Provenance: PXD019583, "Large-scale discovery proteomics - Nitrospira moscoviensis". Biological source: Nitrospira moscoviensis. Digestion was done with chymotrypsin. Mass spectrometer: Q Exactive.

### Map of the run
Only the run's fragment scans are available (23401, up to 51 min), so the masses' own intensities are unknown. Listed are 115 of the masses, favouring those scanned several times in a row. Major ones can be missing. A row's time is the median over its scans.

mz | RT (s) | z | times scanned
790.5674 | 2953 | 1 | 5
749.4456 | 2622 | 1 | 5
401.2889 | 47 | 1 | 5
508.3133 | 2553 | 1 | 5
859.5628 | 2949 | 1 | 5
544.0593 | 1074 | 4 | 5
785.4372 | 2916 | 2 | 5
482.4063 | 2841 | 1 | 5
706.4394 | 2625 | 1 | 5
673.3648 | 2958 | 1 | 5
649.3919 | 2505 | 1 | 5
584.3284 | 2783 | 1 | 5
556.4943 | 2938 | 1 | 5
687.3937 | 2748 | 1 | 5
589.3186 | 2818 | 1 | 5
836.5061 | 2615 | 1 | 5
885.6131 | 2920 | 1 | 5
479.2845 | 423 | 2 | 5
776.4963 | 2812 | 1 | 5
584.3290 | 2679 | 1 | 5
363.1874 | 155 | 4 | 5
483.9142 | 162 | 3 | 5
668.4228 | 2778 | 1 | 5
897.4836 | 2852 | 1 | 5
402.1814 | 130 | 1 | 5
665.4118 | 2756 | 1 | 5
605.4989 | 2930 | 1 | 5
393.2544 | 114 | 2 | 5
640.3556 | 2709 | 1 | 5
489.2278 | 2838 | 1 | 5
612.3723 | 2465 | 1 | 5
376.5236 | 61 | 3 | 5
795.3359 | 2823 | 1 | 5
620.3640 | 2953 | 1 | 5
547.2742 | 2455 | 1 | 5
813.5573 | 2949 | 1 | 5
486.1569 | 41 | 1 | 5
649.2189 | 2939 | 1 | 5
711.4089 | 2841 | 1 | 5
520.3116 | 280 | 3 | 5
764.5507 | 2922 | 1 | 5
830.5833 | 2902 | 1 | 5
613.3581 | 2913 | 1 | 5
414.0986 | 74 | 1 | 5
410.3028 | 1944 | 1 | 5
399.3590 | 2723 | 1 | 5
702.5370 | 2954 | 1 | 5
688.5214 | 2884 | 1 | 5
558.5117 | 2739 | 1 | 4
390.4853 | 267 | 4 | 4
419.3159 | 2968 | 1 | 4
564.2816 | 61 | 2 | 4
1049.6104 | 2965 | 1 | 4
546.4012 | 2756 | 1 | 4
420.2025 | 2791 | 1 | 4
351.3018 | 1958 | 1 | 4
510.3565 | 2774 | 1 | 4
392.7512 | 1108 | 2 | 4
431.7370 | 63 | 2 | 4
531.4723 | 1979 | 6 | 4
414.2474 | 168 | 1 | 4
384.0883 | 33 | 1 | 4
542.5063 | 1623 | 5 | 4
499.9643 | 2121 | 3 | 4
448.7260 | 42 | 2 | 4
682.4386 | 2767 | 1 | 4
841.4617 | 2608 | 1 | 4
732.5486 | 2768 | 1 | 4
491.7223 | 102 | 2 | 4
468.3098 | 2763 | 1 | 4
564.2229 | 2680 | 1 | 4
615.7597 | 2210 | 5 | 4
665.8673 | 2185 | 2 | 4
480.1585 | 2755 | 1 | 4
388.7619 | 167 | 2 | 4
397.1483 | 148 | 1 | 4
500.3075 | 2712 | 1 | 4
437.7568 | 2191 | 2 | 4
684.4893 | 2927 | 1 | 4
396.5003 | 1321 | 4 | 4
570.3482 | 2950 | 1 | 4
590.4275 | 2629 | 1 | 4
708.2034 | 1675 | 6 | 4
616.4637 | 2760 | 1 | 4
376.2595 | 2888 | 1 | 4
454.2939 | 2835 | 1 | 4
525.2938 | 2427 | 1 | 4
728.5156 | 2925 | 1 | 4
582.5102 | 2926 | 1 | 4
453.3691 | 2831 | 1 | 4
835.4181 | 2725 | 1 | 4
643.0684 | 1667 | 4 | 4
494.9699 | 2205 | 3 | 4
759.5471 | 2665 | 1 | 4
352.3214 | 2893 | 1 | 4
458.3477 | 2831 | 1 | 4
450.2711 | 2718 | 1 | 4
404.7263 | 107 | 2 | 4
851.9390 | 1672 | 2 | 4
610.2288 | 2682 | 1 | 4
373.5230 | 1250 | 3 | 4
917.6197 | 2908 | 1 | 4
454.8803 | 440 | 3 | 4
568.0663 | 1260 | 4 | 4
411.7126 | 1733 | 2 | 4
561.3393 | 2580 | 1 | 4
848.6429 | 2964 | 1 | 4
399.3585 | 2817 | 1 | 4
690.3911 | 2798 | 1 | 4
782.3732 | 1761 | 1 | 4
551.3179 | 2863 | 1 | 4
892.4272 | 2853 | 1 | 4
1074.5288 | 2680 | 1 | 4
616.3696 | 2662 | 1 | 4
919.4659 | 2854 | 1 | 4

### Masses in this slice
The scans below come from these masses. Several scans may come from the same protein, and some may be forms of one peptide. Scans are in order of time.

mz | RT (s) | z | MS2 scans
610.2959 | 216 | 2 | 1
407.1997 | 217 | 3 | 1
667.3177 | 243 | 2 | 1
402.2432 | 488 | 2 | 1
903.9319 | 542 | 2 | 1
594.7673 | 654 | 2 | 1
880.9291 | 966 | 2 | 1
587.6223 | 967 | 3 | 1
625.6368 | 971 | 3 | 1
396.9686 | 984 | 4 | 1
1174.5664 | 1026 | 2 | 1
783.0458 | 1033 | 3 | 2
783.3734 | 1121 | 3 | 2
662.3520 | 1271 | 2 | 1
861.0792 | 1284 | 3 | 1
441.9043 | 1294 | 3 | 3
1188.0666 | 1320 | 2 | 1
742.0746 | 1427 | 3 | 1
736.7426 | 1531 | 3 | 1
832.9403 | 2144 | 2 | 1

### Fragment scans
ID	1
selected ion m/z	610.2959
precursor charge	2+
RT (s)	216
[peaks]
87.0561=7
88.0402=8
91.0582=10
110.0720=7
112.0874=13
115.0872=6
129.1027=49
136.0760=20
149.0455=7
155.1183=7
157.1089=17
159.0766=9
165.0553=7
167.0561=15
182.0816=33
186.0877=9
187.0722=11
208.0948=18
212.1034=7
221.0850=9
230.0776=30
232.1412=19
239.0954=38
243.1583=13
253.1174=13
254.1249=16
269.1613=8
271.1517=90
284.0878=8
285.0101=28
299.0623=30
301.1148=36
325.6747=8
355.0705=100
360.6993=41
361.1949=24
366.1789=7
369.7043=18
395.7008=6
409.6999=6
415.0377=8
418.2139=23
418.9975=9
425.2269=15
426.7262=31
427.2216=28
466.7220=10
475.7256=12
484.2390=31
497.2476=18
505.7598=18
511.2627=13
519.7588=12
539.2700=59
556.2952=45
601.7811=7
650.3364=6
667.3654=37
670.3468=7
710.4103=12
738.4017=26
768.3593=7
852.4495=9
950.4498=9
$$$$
Call: RNPGNKANDAY
Certainty: 0.99
Matched peaks: y1 182.0816, y2 253.1174, b2 271.1517, b4 425.2269, b5 539.2700, b6 667.3654, b7 738.4017, b7(2+) 369.7043, b8 852.4495, b8(2+) 426.7262, b9(2+) 484.2390, b10(2+) 519.7588, b2-17 254.1249, b6-17 650.3364, b6-17(2+) 325.6747, b7-18(2+) 360.6993, b7-17(2+) 361.1949, b8-17(2+) 418.2139, b9-17 950.4498, b9-17(2+) 475.7256, a2 243.1583, a7 710.4103, precursor-17(2+) 601.7811, internal DA-28 159.0766, internal AN 186.0877, internal DA 187.0722, internal NP 212.1034, internal ND 230.0776, internal AND 301.1148, imm N 87.0561, imm D 88.0402, imm R-17 112.0874, imm Y 136.0760

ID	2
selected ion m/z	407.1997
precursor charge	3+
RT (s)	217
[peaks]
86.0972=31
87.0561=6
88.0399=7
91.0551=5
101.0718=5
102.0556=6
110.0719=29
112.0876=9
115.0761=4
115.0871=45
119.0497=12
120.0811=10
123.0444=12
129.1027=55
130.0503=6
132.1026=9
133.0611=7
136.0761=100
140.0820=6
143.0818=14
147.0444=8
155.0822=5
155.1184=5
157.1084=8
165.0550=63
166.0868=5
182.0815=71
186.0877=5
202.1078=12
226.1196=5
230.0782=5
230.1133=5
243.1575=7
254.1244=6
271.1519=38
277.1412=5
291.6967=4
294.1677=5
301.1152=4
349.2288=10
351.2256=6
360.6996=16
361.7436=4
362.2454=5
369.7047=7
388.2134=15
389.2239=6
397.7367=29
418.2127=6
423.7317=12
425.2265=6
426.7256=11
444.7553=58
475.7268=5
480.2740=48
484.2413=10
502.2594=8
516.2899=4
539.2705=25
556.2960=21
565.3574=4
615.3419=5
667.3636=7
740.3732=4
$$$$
Same neutral mass as scan 1, at another charge and at about the same time. Shared peaks include that scan's b2, b4, b5, b6, b7(2+), b8(2+), b9(2+) and y1.
Call: RNPGNKANDAY
Certainty: 0.99
Matched peaks: y1 182.0815, b2 271.1519, b4 425.2265, b5 539.2705, b6 667.3636, b7(2+) 369.7047, b8(2+) 426.7256, b9(2+) 484.2413, b2-17 254.1244, b7-18(2+) 360.6996, b8-17(2+) 418.2127, b9-17(2+) 475.7268, a2 243.1575, internal AND 301.1152, imm N 87.0561, imm D 88.0399, imm R-17 112.0876, imm Y 136.0761

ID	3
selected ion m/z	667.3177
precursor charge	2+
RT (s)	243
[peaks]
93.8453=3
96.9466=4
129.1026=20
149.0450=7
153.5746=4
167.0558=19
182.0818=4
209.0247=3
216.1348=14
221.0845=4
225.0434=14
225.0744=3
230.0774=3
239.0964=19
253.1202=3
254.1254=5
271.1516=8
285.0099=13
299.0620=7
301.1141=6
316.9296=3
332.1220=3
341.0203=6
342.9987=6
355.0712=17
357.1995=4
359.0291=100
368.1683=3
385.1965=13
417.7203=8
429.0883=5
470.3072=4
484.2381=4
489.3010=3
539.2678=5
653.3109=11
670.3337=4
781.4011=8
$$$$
Against scan 2, this peptide measures about 114.04 Da heavier. Shared peaks include that scan's y1. Shifted by that mass: that scan's b2 to 385.1965 (b3 here), b4 to 539.2678 (b5 here), b5 to 653.3109 (b6 here), b6 to 781.4011 (b7 here).
Call: NRNPGNKANDAY
Certainty: 0.99
Matched peaks: y1 182.0818, y2 253.1202, b2 271.1516, b3 385.1965, b5 539.2678, b6 653.3109, b7 781.4011, b2-17 254.1254, b3-17 368.1683, b8-18(2+) 417.7203, a3 357.1995

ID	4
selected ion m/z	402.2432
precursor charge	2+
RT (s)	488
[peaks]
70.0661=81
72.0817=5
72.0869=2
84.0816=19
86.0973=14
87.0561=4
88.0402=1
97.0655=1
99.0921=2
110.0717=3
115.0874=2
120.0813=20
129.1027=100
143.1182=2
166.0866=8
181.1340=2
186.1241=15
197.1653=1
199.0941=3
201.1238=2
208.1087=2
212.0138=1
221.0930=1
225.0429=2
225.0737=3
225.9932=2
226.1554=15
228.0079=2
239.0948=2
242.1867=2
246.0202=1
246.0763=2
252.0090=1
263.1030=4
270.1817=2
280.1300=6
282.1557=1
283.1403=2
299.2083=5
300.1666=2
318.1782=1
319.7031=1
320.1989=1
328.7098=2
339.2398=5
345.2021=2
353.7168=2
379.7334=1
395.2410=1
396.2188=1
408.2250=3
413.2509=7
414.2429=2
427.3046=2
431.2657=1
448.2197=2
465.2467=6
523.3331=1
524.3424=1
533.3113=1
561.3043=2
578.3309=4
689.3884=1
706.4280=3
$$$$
Call: PKIGKNF
Certainty: 0.99
Matched peaks: y1 166.0866, y2 280.1300, y3 408.2250, y4 465.2467, y5 578.3309, y6 706.4280, y6(2+) 353.7168, b2 226.1554, b3 339.2398, b6(2+) 319.7031, y2-17 263.1030, y4-17 448.2197, y5-17 561.3043, y6-17(2+) 345.2021, internal GK 186.1241, internal KI 242.1867, internal KIG 299.2083, internal GKN 300.1666, internal IGKN 413.2509, internal KIGK 427.3046, imm P 70.0661, imm K-17 84.0816, imm L/I 86.0973, imm N 87.0561, imm F 120.0813

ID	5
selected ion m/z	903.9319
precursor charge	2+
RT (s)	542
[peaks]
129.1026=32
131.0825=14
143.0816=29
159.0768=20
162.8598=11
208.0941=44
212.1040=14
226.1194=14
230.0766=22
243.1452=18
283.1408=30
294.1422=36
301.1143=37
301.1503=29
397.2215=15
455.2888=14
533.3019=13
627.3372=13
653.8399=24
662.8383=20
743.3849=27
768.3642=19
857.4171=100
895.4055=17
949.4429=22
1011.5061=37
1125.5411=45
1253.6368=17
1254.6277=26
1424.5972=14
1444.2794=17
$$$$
Call: AAGTATNRNPGNKANDAY with an M+1 precursor
Certainty: 0.90
Matched peaks: y9 949.4429, b2 143.0816, b4 301.1503, b8 743.3849, b9 857.4171, b11 1011.5061, b12 1125.5411, b13 1253.6368, b14(2+) 662.8383, b4-18 283.1408, b14-18(2+) 653.8399, b16-18(2+) 768.3642, internal GT-28 131.0825, internal GT 159.0768, internal NP 212.1040, internal ND 230.0766, internal NK 243.1452, internal AND 301.1143, internal PGNK 397.2215

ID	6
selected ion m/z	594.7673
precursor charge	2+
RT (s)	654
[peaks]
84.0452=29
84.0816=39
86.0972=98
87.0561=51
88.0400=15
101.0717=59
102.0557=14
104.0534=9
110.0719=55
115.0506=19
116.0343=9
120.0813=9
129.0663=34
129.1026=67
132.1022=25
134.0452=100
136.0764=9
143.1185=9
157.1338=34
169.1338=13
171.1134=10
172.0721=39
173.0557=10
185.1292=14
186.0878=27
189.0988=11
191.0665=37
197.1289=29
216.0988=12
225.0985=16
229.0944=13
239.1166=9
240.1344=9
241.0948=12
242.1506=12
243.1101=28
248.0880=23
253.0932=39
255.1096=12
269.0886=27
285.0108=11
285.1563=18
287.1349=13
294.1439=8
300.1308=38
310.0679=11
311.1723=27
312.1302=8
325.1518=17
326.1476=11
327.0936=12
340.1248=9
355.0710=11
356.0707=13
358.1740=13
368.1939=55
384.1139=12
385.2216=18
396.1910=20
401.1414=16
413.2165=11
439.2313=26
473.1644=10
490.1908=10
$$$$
Call: GANGLATNAGNGGD
Certainty: 0.99
Matched peaks: y1 134.0452, y2 191.0665, y3 248.0880, y6 490.1908, b2 129.0663, b3 243.1101, b4 300.1308, b5 413.2165, y1-18 116.0343, y2-18 173.0557, y5-18 401.1414, y6-17 473.1644, b3-18 225.0985, b5-17 396.1910, a2 101.0717, a5 385.2216, internal GNG 229.0944, internal GLA 242.1506, internal NGL 285.1563, internal ATN 287.1349, internal ATNA 358.1740, imm L/I 86.0972, imm N 87.0561, imm D 88.0400

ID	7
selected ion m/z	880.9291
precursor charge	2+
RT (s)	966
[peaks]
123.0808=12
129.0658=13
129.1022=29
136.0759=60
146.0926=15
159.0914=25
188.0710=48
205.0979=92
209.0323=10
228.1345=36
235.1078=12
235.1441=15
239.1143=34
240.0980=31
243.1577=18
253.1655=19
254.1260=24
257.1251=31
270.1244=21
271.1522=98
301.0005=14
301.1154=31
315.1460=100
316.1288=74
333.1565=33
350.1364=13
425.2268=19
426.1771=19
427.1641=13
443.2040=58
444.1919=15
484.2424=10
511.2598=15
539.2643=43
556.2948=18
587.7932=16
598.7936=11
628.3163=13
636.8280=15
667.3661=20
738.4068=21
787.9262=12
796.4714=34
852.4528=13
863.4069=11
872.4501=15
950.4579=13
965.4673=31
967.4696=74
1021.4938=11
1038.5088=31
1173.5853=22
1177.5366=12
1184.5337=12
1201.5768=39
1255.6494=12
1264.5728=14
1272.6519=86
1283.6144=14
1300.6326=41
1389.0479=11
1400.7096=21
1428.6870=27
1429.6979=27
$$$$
Against scan 2, this peptide measures about 541.27 Da heavier. The peaks in common include that scan's b2, b4, b5, b6 and b9(2+).
Call: RNPGNKANDAYVQQW
Certainty: 0.99
Matched peaks: y1 205.0979, y2 333.1565, b2 271.1522, b4 425.2268, b5 539.2643, b6 667.3661, b7 738.4068, b8 852.4528, b9 967.4696, b9(2+) 484.2424, b10 1038.5088, b11 1201.5768, b12 1300.6326, b13 1428.6870, y2-18 315.1460, y2-17 316.1288, y3-18 443.2040, y3-17 444.1919, b2-17 254.1260, b9-17 950.4579, b10-17 1021.4938, b11-17 1184.5337, b12-17 1283.6144, a2 243.1577, a11 1173.5853, a12 1272.6519, a13 1400.7096, internal VQ 228.1345, internal AY 235.1078, internal QQ 257.1251, internal AND 301.1154, internal DAY 350.1364, imm Y 136.0759, imm W 159.0914, b13 13C 1429.6979

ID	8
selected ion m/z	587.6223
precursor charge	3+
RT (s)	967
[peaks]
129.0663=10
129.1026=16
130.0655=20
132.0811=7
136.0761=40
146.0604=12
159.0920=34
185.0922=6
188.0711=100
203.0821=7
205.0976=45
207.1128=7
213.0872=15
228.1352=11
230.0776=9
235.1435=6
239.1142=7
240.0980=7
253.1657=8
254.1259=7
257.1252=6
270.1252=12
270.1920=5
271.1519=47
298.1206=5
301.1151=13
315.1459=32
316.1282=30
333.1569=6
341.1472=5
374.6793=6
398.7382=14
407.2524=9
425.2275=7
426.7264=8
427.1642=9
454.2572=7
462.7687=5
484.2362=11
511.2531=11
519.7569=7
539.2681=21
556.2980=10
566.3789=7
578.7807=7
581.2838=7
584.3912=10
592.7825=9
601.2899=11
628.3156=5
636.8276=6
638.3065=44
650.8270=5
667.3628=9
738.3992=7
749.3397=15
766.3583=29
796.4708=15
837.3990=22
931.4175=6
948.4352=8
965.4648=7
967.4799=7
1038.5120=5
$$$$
The same neutral mass as scan 7, at another charge and at about the same time. Recurring here: scan 7's b5, b6, b7, b9, b9(2+), b10, y1 and y2.
Call: RNPGNKANDAYVQQW
Certainty: 0.99
Matched peaks: y1 205.0976, y2 333.1569, b2 271.1519, b4 425.2275, b5 539.2681, b6 667.3628, b7 738.3992, b8(2+) 426.7264, b9 967.4799, b9(2+) 484.2362, b10 1038.5120, b10(2+) 519.7569, b11(2+) 601.2899, b12(2+) 650.8270, y2-18 315.1459, y2-17 316.1282, b2-17 254.1259, b10-17(2+) 511.2531, b11-17(2+) 592.7825, internal AND 301.1151, imm Y 136.0761, imm W 159.0920

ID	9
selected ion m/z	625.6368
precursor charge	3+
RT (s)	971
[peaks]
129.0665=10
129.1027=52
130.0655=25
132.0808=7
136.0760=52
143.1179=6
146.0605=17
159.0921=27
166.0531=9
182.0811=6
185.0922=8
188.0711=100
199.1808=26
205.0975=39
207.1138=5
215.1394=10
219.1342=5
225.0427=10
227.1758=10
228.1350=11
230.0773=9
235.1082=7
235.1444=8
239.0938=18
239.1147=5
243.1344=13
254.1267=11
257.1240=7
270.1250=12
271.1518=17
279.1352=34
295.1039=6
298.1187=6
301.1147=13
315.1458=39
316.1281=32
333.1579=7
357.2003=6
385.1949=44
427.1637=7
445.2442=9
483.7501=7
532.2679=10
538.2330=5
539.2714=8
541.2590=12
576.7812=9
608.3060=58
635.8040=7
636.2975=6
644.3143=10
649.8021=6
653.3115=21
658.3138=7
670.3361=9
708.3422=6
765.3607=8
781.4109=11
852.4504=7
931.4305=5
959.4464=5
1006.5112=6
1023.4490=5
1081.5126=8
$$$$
Against scan 8, this peptide measures about 114.04 Da heavier. Shared peaks include scan 8's y1 and y2. Moved by the same mass: that scan's b2 to 385.1949 (b3 here), b4 to 539.2714 (b5 here), b5 to 653.3115 (b6 here), b6 to 781.4109 (b7 here), b7 to 852.4504 (b8 here).
Call: NRNPGNKANDAYVQQW
Certainty: 0.99
Matched peaks: y1 205.0975, y2 333.1579, y8 1023.4490, b2 271.1518, b3 385.1949, b5 539.2714, b6 653.3115, b7 781.4109, b8 852.4504, b9(2+) 483.7501, b10 1081.5126, b10(2+) 541.2590, b11(2+) 576.7812, b12(2+) 658.3138, y2-18 315.1458, y2-17 316.1281, b2-17 254.1267, b6-17 636.2975, b12-17(2+) 649.8021, a3 357.2003, internal AND 301.1147, imm Y 136.0760, imm W 159.0921

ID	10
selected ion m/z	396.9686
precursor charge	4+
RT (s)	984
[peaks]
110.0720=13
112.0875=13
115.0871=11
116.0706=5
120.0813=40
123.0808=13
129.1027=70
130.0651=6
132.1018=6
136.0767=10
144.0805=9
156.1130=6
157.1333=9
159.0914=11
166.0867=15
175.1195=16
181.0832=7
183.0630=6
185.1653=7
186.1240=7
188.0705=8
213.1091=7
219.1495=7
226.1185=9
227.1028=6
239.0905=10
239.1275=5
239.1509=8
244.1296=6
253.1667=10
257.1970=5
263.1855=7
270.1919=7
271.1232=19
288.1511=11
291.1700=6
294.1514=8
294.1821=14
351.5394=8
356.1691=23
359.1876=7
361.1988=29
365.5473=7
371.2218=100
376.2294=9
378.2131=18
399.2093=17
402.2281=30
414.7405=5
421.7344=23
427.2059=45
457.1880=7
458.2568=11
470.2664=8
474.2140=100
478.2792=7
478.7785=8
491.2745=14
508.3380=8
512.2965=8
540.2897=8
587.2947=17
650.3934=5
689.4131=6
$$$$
Call: MRADLRVRPEWR
Certainty: 0.99
Matched peaks: y1 175.1195, y2 361.1988, y8(3+) 371.2218, b2 288.1511, b3 359.1876, b4 474.2140, b5 587.2947, b5(2+) 294.1514, b7(2+) 421.7344, b2-17 271.1232, b4-17 457.1880, b8-17(2+) 491.2745, imm R-17 112.0875, imm W 159.0914

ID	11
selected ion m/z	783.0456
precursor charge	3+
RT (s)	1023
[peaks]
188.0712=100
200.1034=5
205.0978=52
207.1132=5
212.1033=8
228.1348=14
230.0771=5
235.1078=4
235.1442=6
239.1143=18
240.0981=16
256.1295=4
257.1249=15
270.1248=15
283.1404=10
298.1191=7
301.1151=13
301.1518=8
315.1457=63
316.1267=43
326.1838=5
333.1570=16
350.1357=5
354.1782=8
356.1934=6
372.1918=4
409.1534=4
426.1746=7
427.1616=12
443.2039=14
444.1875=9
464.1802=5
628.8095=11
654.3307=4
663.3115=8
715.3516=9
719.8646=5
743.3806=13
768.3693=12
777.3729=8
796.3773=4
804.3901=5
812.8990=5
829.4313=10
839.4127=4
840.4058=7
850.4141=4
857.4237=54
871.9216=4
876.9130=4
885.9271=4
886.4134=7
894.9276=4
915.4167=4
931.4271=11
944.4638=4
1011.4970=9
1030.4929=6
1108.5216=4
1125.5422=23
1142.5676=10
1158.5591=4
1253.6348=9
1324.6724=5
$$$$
Against scan 9, the neutral mass is about 472.23 Da heavier. Recurring here: that scan's y1 and y2. Shifted by that mass: scan 9's b2 to 743.3806 (b8 here), b3 to 857.4237 (b9 here), b5 to 1011.4970 (b11 here), b6 to 1125.5422 (b12 here), b7 to 1253.6348 (b13 here).
Call: AAGTATNRNPGNKANDAYVQQW
Certainty: 0.99
Matched peaks: y1 205.0978, y2 333.1570, b3 200.1034, b4 301.1518, b5 372.1918, b8 743.3806, b9 857.4237, b11 1011.4970, b12 1125.5422, b13 1253.6348, b14 1324.6724, b15(2+) 719.8646, b16(2+) 777.3729, b17(2+) 812.8990, y2-18 315.1457, y2-17 316.1267, y3-18 443.2039, y3-17 444.1875, y15-18(2+) 871.9216, b4-18 283.1404, b5-18 354.1782, b9-18 839.4127, b9-17 840.4058, b12-17 1108.5216, b14-17(2+) 654.3307, b16-18(2+) 768.3693, b17-17(2+) 804.3901, a9 829.4313, internal AY-28 207.1132, internal NP 212.1033, internal VQ 228.1348, internal ND 230.0771, internal AY 235.1078, internal QQ 257.1249, internal AND 301.1151, internal DAY 350.1357, internal VQQ 356.1934, internal NDAY 464.1802

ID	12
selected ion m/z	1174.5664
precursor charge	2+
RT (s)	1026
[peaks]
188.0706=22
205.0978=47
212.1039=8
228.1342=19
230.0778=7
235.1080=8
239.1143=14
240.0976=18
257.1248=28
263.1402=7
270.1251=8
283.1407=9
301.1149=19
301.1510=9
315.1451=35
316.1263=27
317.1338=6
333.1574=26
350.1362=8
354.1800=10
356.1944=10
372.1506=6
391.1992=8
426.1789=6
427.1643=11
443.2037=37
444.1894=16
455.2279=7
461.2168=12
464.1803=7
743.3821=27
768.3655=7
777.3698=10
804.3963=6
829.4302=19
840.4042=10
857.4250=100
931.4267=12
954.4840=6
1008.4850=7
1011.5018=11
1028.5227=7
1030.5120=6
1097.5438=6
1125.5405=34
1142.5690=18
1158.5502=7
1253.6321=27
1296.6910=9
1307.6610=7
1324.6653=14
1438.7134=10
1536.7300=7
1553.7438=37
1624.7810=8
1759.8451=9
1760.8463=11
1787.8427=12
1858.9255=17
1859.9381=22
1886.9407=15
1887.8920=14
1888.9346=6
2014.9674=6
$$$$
Call: AAGTATNRNPGNKANDAYVQQW with an M+1 precursor
Certainty: 0.99
Matched peaks: y1 205.0978, y2 333.1574, y3 461.2168, y15 1760.8463, b4 301.1510, b8 743.3821, b9 857.4250, b10 954.4840, b11 1011.5018, b12 1125.5405, b13 1253.6321, b14 1324.6653, b15 1438.7134, b16 1553.7438, b16(2+) 777.3698, b17 1624.7810, b18 1787.8427, b20 2014.9674, y2-18 315.1451, y2-17 316.1263, y3-18 443.2037, y3-17 444.1894, b4-18 283.1407, b5-18 354.1800, b6-18 455.2279, b9-17 840.4042, b14-17 1307.6610, b16-17 1536.7300, b16-18(2+) 768.3655, a9 829.4302, a12 1097.5438, a18 1759.8451, internal NP 212.1039, internal VQ 228.1342, internal ND 230.0778, internal AY 235.1080, internal QQ 257.1248, internal YV 263.1402, internal AND 301.1149, internal DAY 350.1362, internal VQQ 356.1944, internal ANDA 372.1506, internal YVQ 391.1992, internal NDAY 464.1803

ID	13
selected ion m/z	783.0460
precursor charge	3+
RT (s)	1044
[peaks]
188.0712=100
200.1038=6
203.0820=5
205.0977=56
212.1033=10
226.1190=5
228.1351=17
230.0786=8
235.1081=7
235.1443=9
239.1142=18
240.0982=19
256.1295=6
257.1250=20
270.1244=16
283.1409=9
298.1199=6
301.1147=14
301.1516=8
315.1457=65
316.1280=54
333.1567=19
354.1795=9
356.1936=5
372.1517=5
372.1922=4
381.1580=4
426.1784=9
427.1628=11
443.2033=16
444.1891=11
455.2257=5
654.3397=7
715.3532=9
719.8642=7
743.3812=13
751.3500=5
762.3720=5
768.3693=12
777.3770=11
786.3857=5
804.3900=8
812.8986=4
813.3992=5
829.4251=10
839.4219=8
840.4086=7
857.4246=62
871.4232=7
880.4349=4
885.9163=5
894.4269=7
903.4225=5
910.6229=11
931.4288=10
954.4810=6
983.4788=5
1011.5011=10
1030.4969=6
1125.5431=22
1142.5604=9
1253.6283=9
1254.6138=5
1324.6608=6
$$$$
Same precursor as scan 11 and at about the same time. Shared peaks include scan 11's b11, b12, b13, b15(2+), b16(2+), b17(2+), y1 and y2.
Call: AAGTATNRNPGNKANDAYVQQW
Certainty: 0.99
Matched peaks: y1 205.0977, y2 333.1567, b3 200.1038, b4 301.1516, b5 372.1922, b8 743.3812, b9 857.4246, b10 954.4810, b11 1011.5011, b12 1125.5431, b13 1253.6283, b15(2+) 719.8642, b16(2+) 777.3770, b17(2+) 812.8986, b18(2+) 894.4269, y2-18 315.1457, y2-17 316.1280, y3-18 443.2033, y3-17 444.1891, b4-18 283.1409, b5-18 354.1795, b6-18 455.2257, b9-18 839.4219, b16-18(2+) 768.3693, b17-17(2+) 804.3900, b18-17(2+) 885.9163, a9 829.4251, internal NP 212.1033, internal VQ 228.1351, internal ND 230.0786, internal AY 235.1081, internal QQ 257.1250, internal AND 301.1147, internal VQQ 356.1936, internal ANDA 372.1517, b17(2+) 13C 813.3992

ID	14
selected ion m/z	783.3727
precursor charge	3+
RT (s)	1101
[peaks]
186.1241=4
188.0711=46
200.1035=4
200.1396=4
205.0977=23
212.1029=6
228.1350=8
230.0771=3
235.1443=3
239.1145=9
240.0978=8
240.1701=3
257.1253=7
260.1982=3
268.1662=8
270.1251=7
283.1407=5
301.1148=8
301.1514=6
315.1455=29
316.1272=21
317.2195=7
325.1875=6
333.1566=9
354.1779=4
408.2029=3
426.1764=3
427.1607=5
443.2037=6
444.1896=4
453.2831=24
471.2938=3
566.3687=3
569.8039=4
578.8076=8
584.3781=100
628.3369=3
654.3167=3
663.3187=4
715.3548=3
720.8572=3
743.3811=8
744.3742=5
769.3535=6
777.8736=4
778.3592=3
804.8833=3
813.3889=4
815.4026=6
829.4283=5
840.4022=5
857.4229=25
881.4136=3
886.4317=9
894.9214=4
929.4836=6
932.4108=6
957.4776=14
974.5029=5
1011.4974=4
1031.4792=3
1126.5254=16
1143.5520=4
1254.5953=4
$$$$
Compared with scan 13, the neutral mass is about 0.98 Da heavier. The peaks in common include scan 13's b3, b4, b8, b9, b11, y1 and y2. Shifted by that mass, divided by the ion's charge: that scan's b12 to 1126.5254, b16(2+) to 777.8736, b17(2+) to 813.3889, b18(2+) to 894.9214.
Call: AAGTATNRNPGN[+0.9840]KANDAYVQQW
Certainty: 0.95
Matched peaks: y1 205.0977, y2 333.1566, y15(2+) 881.4136, b3 200.1035, b4 301.1514, b8 743.3811, b9 857.4229, b11 1011.4974, b12 1126.5254, b16(2+) 777.8736, b17(2+) 813.3889, b18(2+) 894.9214, y2-18 315.1455, y2-17 316.1272, y3-18 443.2037, y3-17 444.1896, b4-18 283.1407, b5-18 354.1779, b9-17 840.4022, b16-17(2+) 769.3535, a9 829.4283, internal AND 301.1148

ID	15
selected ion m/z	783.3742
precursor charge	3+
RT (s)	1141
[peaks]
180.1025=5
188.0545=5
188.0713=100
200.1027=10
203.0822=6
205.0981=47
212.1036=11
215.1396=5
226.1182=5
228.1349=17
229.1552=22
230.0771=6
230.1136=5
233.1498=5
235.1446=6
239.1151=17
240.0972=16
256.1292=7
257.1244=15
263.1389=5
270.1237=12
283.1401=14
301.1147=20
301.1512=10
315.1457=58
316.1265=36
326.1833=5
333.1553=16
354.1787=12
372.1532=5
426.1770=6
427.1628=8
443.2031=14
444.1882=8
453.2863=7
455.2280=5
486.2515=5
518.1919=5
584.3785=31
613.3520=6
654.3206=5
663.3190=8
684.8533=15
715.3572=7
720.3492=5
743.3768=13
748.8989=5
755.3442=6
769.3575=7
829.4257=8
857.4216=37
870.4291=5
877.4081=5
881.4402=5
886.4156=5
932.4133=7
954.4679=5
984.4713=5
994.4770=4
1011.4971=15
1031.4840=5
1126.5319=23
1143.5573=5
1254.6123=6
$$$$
Same precursor as scan 14. Recurring here: that scan's b3, b4, b8, b9, b11, b12, y1 and y2.
Call: AAGTATNRNPGN[+0.9840]KANDAYVQQW
Certainty: 0.85
Matched peaks: y1 205.0981, y2 333.1553, b3 200.1027, b4 301.1512, b8 743.3768, b9 857.4216, b10 954.4679, b11 1011.4971, b12 1126.5319, b13 1254.6123, b14(2+) 663.3190, b15(2+) 720.3492, y2-18 315.1457, y2-17 316.1265, y3-18 443.2031, y3-17 444.1882, b4-18 283.1401, b5-18 354.1787, b6-18 455.2280, b11-17 994.4770, b14-18(2+) 654.3206, b16-17(2+) 769.3575, b18-17(2+) 886.4156, a9 829.4257, internal AGT-18 212.1036, internal AGT 230.1136, internal AND 301.1147, internal ANDA 372.1532

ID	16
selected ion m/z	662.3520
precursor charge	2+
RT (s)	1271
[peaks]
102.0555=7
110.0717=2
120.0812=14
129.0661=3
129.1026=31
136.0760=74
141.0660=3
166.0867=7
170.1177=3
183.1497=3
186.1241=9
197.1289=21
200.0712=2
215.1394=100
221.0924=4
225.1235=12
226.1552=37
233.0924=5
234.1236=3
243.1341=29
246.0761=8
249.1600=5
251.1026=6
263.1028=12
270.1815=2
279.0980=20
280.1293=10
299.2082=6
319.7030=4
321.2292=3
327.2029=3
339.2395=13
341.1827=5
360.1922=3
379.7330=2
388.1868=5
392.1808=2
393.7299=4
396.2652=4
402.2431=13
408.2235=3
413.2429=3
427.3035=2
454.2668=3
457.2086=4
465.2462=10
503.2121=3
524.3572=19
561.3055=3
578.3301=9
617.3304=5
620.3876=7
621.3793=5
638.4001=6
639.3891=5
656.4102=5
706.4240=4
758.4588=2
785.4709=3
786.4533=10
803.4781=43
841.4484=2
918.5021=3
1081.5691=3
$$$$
Against scan 4, the neutral mass is about 520.22 Da heavier. The peaks in common include that scan's y1, y2, y3, y4, y5 and y6.
Call: ELYDPKIGKNF
Certainty: 0.99
Matched peaks: y1 166.0867, y2 280.1293, y3 408.2235, y4 465.2462, y5 578.3301, y6 706.4240, y7 803.4781, y7(2+) 402.2431, y8 918.5021, y9 1081.5691, b2 243.1341, y2-17 263.1028, y5-17 561.3055, y7-17 786.4533, y7-17(2+) 393.7299, b2-18 225.1235, b3-18 388.1868, b4-18 503.2121, b7-18 841.4484, a1 102.0555, a2 215.1394, internal GK 186.1241, internal PK 226.1552, internal YD-28 251.1026, internal YD 279.0980, internal KIG 299.2082, internal PKI 339.2395, internal DPK 341.1827, internal LYD 392.1808, internal KIGK 427.3035, internal DPKI 454.2668, internal PKIGK 524.3572, internal PKIGKN 638.4001, imm F 120.0812, imm Y 136.0760

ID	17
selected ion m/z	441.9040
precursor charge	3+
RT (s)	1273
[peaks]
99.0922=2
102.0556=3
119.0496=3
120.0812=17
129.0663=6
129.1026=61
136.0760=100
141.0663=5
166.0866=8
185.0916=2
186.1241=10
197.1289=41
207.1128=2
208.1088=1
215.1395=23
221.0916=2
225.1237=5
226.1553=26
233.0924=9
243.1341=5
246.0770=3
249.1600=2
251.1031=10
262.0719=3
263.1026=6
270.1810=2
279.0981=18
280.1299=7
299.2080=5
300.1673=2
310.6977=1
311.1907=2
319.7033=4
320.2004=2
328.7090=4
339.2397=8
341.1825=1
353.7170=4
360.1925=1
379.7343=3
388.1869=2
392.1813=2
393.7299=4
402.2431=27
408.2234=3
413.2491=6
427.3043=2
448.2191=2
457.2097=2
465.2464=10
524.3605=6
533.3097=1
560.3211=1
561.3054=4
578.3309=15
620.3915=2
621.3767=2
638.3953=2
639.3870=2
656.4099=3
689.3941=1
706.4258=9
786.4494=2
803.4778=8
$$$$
Same neutral mass as scan 16, in a different charge state and at about the same time. The peaks in common include scan 16's y1, y2, y3, y4, y5, y6, y7 and y7(2+).
Call: ELYDPKIGKNF
Certainty: 0.99
Matched peaks: y1 166.0866, y2 280.1299, y3 408.2234, y4 465.2464, y5 578.3309, y6 706.4258, y6(2+) 353.7170, y7 803.4778, y7(2+) 402.2431, b2 243.1341, y2-17 263.1026, y4-17 448.2191, y5-17 561.3054, y6-17 689.3941, y7-17 786.4494, y7-17(2+) 393.7299, b2-18 225.1237, b3-18 388.1869, a1 102.0556, a2 215.1395, internal GK 186.1241, internal PK 226.1553, internal YD-28 251.1031, internal YD 279.0981, internal KIG 299.2080, internal GKN 300.1673, internal PKI 339.2397, internal DPK 341.1825, internal LYD 392.1813, internal IGKN 413.2491, internal KIGK 427.3043, internal PKIGK 524.3605, internal PKIGKN 638.3953, imm F 120.0812, imm Y 136.0760

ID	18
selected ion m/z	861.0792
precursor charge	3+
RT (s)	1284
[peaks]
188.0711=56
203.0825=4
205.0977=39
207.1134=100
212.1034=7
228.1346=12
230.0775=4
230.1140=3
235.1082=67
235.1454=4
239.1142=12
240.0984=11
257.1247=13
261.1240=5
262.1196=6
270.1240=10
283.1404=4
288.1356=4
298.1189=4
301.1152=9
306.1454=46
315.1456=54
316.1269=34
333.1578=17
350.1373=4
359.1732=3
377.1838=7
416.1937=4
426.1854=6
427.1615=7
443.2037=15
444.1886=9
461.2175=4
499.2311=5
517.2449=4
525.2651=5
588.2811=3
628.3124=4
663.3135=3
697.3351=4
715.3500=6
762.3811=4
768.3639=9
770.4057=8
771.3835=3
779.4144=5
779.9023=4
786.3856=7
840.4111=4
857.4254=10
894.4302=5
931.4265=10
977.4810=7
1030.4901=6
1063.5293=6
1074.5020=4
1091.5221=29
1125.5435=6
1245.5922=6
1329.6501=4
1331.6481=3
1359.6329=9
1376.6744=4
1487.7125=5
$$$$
Against scan 13, this peptide measures about 234.10 Da heavier. Recurring here: that scan's y1 and y2. Moved by the same mass: that scan's b8 to 977.4810 (b10 here), b9 to 1091.5221 (b11 here), b11 to 1245.5922 (b13 here), b12 to 1359.6329 (b14 here), b13 to 1487.7125 (b15 here).
Call: SFAAGTATNRNPGNKANDAYVQQW
Certainty: 0.99
Matched peaks: y1 205.0977, y2 333.1578, y3 461.2175, y12(2+) 697.3351, y19(2+) 1074.5020, b2 235.1082, b3 306.1454, b4 377.1838, b10 977.4810, b11 1091.5221, b13 1245.5922, b14 1359.6329, b15 1487.7125, b16(2+) 779.9023, b18(2+) 894.4302, y2-18 315.1456, y2-17 316.1269, y3-18 443.2037, y3-17 444.1886, b3-18 288.1356, b4-18 359.1732, b5-18 416.1937, b6-18 517.2449, b7-18 588.2811, b16-17(2+) 771.3835, a2 207.1134, a11 1063.5293, a14 1331.6481, internal NP 212.1034, internal VQ 228.1346, internal ND 230.0775, internal AGT 230.1140, internal QQ 257.1247, internal AND 301.1152, internal DAY 350.1373

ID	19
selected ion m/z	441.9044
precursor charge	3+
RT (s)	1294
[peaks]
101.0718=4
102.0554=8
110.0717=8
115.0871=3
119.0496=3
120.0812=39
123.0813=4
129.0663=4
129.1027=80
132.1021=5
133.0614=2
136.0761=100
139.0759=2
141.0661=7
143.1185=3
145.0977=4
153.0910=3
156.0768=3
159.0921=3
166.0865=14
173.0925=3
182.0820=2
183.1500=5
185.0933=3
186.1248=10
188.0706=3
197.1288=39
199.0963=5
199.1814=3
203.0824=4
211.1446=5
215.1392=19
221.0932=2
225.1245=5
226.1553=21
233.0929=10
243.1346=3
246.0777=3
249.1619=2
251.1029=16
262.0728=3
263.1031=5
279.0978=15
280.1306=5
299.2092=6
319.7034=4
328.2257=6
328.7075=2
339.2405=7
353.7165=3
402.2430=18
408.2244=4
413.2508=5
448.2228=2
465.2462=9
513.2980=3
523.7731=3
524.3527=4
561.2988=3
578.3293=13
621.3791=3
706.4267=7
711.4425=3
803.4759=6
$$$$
Same precursor as scan 17 and at about the same time. Recurring here: that scan's y2, y3, y4, y5, y6, y6(2+), y7 and y7(2+).
Call: ELYDPKIGKNF
Certainty: 0.99
Matched peaks: y1 166.0865, y2 280.1306, y3 408.2244, y4 465.2462, y5 578.3293, y6 706.4267, y6(2+) 353.7165, y7 803.4759, y7(2+) 402.2430, b2 243.1346, y2-17 263.1031, y4-17 448.2228, y5-17 561.2988, b2-18 225.1245, a1 102.0554, a2 215.1392, internal GK 186.1248, internal PK 226.1553, internal YD-28 251.1029, internal YD 279.0978, internal KIG 299.2092, internal PKI 339.2405, internal IGKN 413.2508, internal PKIGK 524.3527, imm F 120.0812, imm Y 136.0761

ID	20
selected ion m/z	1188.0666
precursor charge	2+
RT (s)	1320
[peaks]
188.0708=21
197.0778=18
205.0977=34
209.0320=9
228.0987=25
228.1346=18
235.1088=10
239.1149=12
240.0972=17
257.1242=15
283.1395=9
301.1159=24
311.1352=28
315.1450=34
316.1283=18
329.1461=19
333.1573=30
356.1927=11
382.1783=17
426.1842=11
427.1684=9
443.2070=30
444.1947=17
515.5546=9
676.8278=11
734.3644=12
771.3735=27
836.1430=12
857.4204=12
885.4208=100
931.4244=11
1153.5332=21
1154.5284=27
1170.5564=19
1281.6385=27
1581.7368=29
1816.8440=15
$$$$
Call: [+27.9949]-AAGTATNRNPGNKANDAYVQQW
Certainty: 0.40
Matched peaks: y1 205.0977, y2 333.1573, b3 228.0987, b4 329.1461, b8 771.3735, b9 885.4208, b12 1153.5332, b13 1281.6385, b14(2+) 676.8278, b16 1581.7368, y2-18 315.1450, y2-17 316.1283, y3-18 443.2070, y3-17 444.1947, b4-18 311.1352, b5-18 382.1783, a9 857.4204, internal VQ 228.1346, internal AY 235.1088, internal QQ 257.1242, internal AND 301.1159, internal VQQ 356.1927, b12 13C 1154.5284

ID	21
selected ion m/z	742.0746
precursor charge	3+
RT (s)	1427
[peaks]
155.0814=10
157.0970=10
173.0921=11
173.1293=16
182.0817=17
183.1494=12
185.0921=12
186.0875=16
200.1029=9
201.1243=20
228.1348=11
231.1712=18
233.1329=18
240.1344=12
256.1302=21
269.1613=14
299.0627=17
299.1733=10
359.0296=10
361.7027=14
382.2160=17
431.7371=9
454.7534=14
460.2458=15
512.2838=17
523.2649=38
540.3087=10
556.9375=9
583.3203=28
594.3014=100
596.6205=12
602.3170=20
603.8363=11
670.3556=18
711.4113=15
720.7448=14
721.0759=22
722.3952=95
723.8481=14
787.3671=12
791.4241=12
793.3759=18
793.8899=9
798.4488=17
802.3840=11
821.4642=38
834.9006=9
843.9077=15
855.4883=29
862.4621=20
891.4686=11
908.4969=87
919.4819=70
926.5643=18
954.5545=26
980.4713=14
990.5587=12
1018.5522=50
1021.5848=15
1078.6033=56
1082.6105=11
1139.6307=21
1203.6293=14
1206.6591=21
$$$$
Call: M[+15.9949]LIRNFAGVQGLSVKAGRQY
Certainty: 0.99
Matched peaks: y1 182.0817, y4 523.2649, y5 594.3014, y6 722.3952, y6(2+) 361.7027, y7 821.4642, y8 908.4969, y8(2+) 454.7534, y9 1021.5848, y10 1078.6033, y11 1206.6591, y11(2+) 603.8363, b6 791.4241, b7 862.4621, b7(2+) 431.7371, b8 919.4819, b8(2+) 460.2458, b9 1018.5522, b11 1203.6293, b11(2+) 602.3170, y8-17 891.4686, b8-64 855.4883, b9-64 954.5545, b10-64 1082.6105, b11-64 1139.6307, a2 233.1329, a9 990.5587, precursor-64(3+) 720.7448, internal GV 157.0970, internal LS-28 173.1293, internal QG 186.0875, internal LS 201.1243, internal VQ 228.1348, internal QGL 299.1733, precursor-64(3+) 13C 721.0759

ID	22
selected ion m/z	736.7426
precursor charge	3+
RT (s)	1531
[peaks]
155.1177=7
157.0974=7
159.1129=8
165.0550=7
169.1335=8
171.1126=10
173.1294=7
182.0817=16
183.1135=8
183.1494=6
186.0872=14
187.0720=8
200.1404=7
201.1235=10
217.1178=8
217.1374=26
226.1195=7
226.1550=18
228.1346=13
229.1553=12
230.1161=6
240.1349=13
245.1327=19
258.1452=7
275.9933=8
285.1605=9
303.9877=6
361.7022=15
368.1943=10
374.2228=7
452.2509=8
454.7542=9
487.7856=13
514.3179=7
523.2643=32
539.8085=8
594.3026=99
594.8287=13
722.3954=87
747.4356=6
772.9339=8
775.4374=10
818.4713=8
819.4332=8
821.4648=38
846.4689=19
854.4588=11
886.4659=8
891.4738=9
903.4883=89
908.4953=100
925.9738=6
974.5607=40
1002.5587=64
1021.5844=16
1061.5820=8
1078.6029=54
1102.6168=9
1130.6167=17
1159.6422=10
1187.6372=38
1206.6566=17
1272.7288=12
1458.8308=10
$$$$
Relative to scan 21, this peptide measures about 16.00 Da lighter. Recurring here: that scan's y6, y6(2+), y7, y8, y8(2+), y9, y10 and y11. Moved by the same mass, divided by the ion's charge: that scan's b6 to 775.4374, b7 to 846.4689, b8 to 903.4883, b8(2+) to 452.2509, b9 to 1002.5587.
Call: MLIRNFAGVQGLSVKAGRQY
Certainty: 0.99
Matched peaks: y1 182.0817, y4 523.2643, y5 594.3026, y6 722.3954, y6(2+) 361.7022, y7 821.4648, y8 908.4953, y8(2+) 454.7542, y9 1021.5844, y10 1078.6029, y10(2+) 539.8085, y11 1206.6566, b2 245.1327, b4 514.3179, b6 775.4374, b7 846.4689, b8 903.4883, b8(2+) 452.2509, b9 1002.5587, b10 1130.6167, b11 1187.6372, y8-17 891.4738, y10-17 1061.5820, y11-18(2+) 594.8287, b8-17 886.4659, a2 217.1374, a6 747.4356, a7 818.4713, a9 974.5607, a10 1102.6168, a11 1159.6422, internal GV 157.0974, internal GL 171.1126, internal LS-28 173.1294, internal LS-18 183.1135, internal QG 186.0872, internal KA 200.1404, internal LS 201.1235, internal VQ 228.1346, internal GLS-18 240.1349, internal GLS 258.1452

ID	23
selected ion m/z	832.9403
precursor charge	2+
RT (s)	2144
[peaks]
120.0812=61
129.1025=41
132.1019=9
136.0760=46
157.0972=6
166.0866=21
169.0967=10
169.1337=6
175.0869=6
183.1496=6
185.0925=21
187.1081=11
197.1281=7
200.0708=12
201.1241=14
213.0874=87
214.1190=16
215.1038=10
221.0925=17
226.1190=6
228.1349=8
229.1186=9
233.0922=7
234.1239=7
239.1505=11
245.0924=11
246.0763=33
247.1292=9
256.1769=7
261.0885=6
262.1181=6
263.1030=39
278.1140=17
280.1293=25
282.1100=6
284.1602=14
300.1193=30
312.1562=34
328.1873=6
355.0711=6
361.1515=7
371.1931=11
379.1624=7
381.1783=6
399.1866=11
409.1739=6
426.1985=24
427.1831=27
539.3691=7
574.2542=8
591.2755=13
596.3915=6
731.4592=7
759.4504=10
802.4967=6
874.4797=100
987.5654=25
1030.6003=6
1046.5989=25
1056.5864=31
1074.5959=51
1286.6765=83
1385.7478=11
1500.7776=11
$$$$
Call: VRLGLGYDISPDVNF
Certainty: 0.99
Matched peaks: y1 166.0866, y2 280.1293, y5 591.2755, b2 256.1769, b5 539.3691, b6 596.3915, b7 759.4504, b8 874.4797, b9 987.5654, b10 1074.5959, b12 1286.6765, b13 1385.7478, y2-18 262.1181, y2-17 263.1030, y5-17 574.2542, b2-17 239.1505, b10-18 1056.5864, a7 731.4592, a10 1046.5989, internal SP-28 157.0972, internal SP 185.0925, internal DV-28 187.1081, internal IS 201.1241, internal PD 213.0874, internal VN 214.1190, internal DV 215.1038, internal GY 221.0925, internal GLG 228.1349, internal DI 229.1186, internal SPD-18 282.1100, internal SPD 300.1193, internal PDV 312.1562, internal SPDV 399.1866, internal PDVN 426.1985, imm F 120.0812, imm Y 136.0760

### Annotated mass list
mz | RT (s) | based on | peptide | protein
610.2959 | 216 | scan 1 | RNPGNKANDAY | Alginate export domain-containing protein (A0A0K2GIM6)
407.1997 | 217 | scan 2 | RNPGNKANDAY | Alginate export domain-containing protein (A0A0K2GIM6)
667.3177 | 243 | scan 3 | NRNPGNKANDAY | Alginate export domain-containing protein (A0A0K2GIM6)
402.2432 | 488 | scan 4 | PKIGKNF | Alginate export domain-containing protein (A0A0K2GIM6)
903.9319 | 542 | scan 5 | AAGTATNRNPGNKANDAY with an M+1 precursor | Alginate export domain-containing protein (A0A0K2GIM6)
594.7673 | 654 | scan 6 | GANGLATNAGNGGD | Alginate export domain-containing protein (A0A0K2GIM6)
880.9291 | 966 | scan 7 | RNPGNKANDAYVQQW | Alginate export domain-containing protein (A0A0K2GIM6)
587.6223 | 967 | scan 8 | RNPGNKANDAYVQQW | Alginate export domain-containing protein (A0A0K2GIM6)
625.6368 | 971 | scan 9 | NRNPGNKANDAYVQQW | Alginate export domain-containing protein (A0A0K2GIM6)
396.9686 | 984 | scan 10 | MRADLRVRPEWR | Alginate export domain-containing protein (A0A0K2GIM6)
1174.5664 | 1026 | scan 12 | AAGTATNRNPGNKANDAYVQQW with an M+1 precursor | Alginate export domain-containing protein (A0A0K2GIM6)
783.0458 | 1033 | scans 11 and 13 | AAGTATNRNPGNKANDAYVQQW | Alginate export domain-containing protein (A0A0K2GIM6)
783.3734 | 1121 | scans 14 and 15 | AAGTATNRNPGN[+0.9840]KANDAYVQQW | Alginate export domain-containing protein (A0A0K2GIM6)
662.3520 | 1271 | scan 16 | ELYDPKIGKNF | Alginate export domain-containing protein (A0A0K2GIM6)
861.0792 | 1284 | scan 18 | SFAAGTATNRNPGNKANDAYVQQW | Alginate export domain-containing protein (A0A0K2GIM6)
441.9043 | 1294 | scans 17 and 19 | ELYDPKIGKNF | Alginate export domain-containing protein (A0A0K2GIM6)
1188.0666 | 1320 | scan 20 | [+27.9949]-AAGTATNRNPGNKANDAYVQQW (only a guess) | Alginate export domain-containing protein (A0A0K2GIM6), if the peptide is right
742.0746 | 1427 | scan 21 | M[+15.9949]LIRNFAGVQGLSVKAGRQY | Alginate export domain-containing protein (A0A0K2GIM6)
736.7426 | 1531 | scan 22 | MLIRNFAGVQGLSVKAGRQY | Alginate export domain-containing protein (A0A0K2GIM6)
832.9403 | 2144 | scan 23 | VRLGLGYDISPDVNF | Alginate export domain-containing protein (A0A0K2GIM6)

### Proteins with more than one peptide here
- Scans 1, 2, 3, 4, 5, 6, 7, 8, 9, 10, 11, 12, 13, 14, 15, 16, 17, 18, 19, 21, 22 and 23: 13 peptides of Alginate export domain-containing protein (NITMOv2_4425, A0A0K2GIM6). These scans cover residues 62-72, 79-90, 107-145, 156-169 and 202-221 of its 568 residues. Scan 20 may belong here too.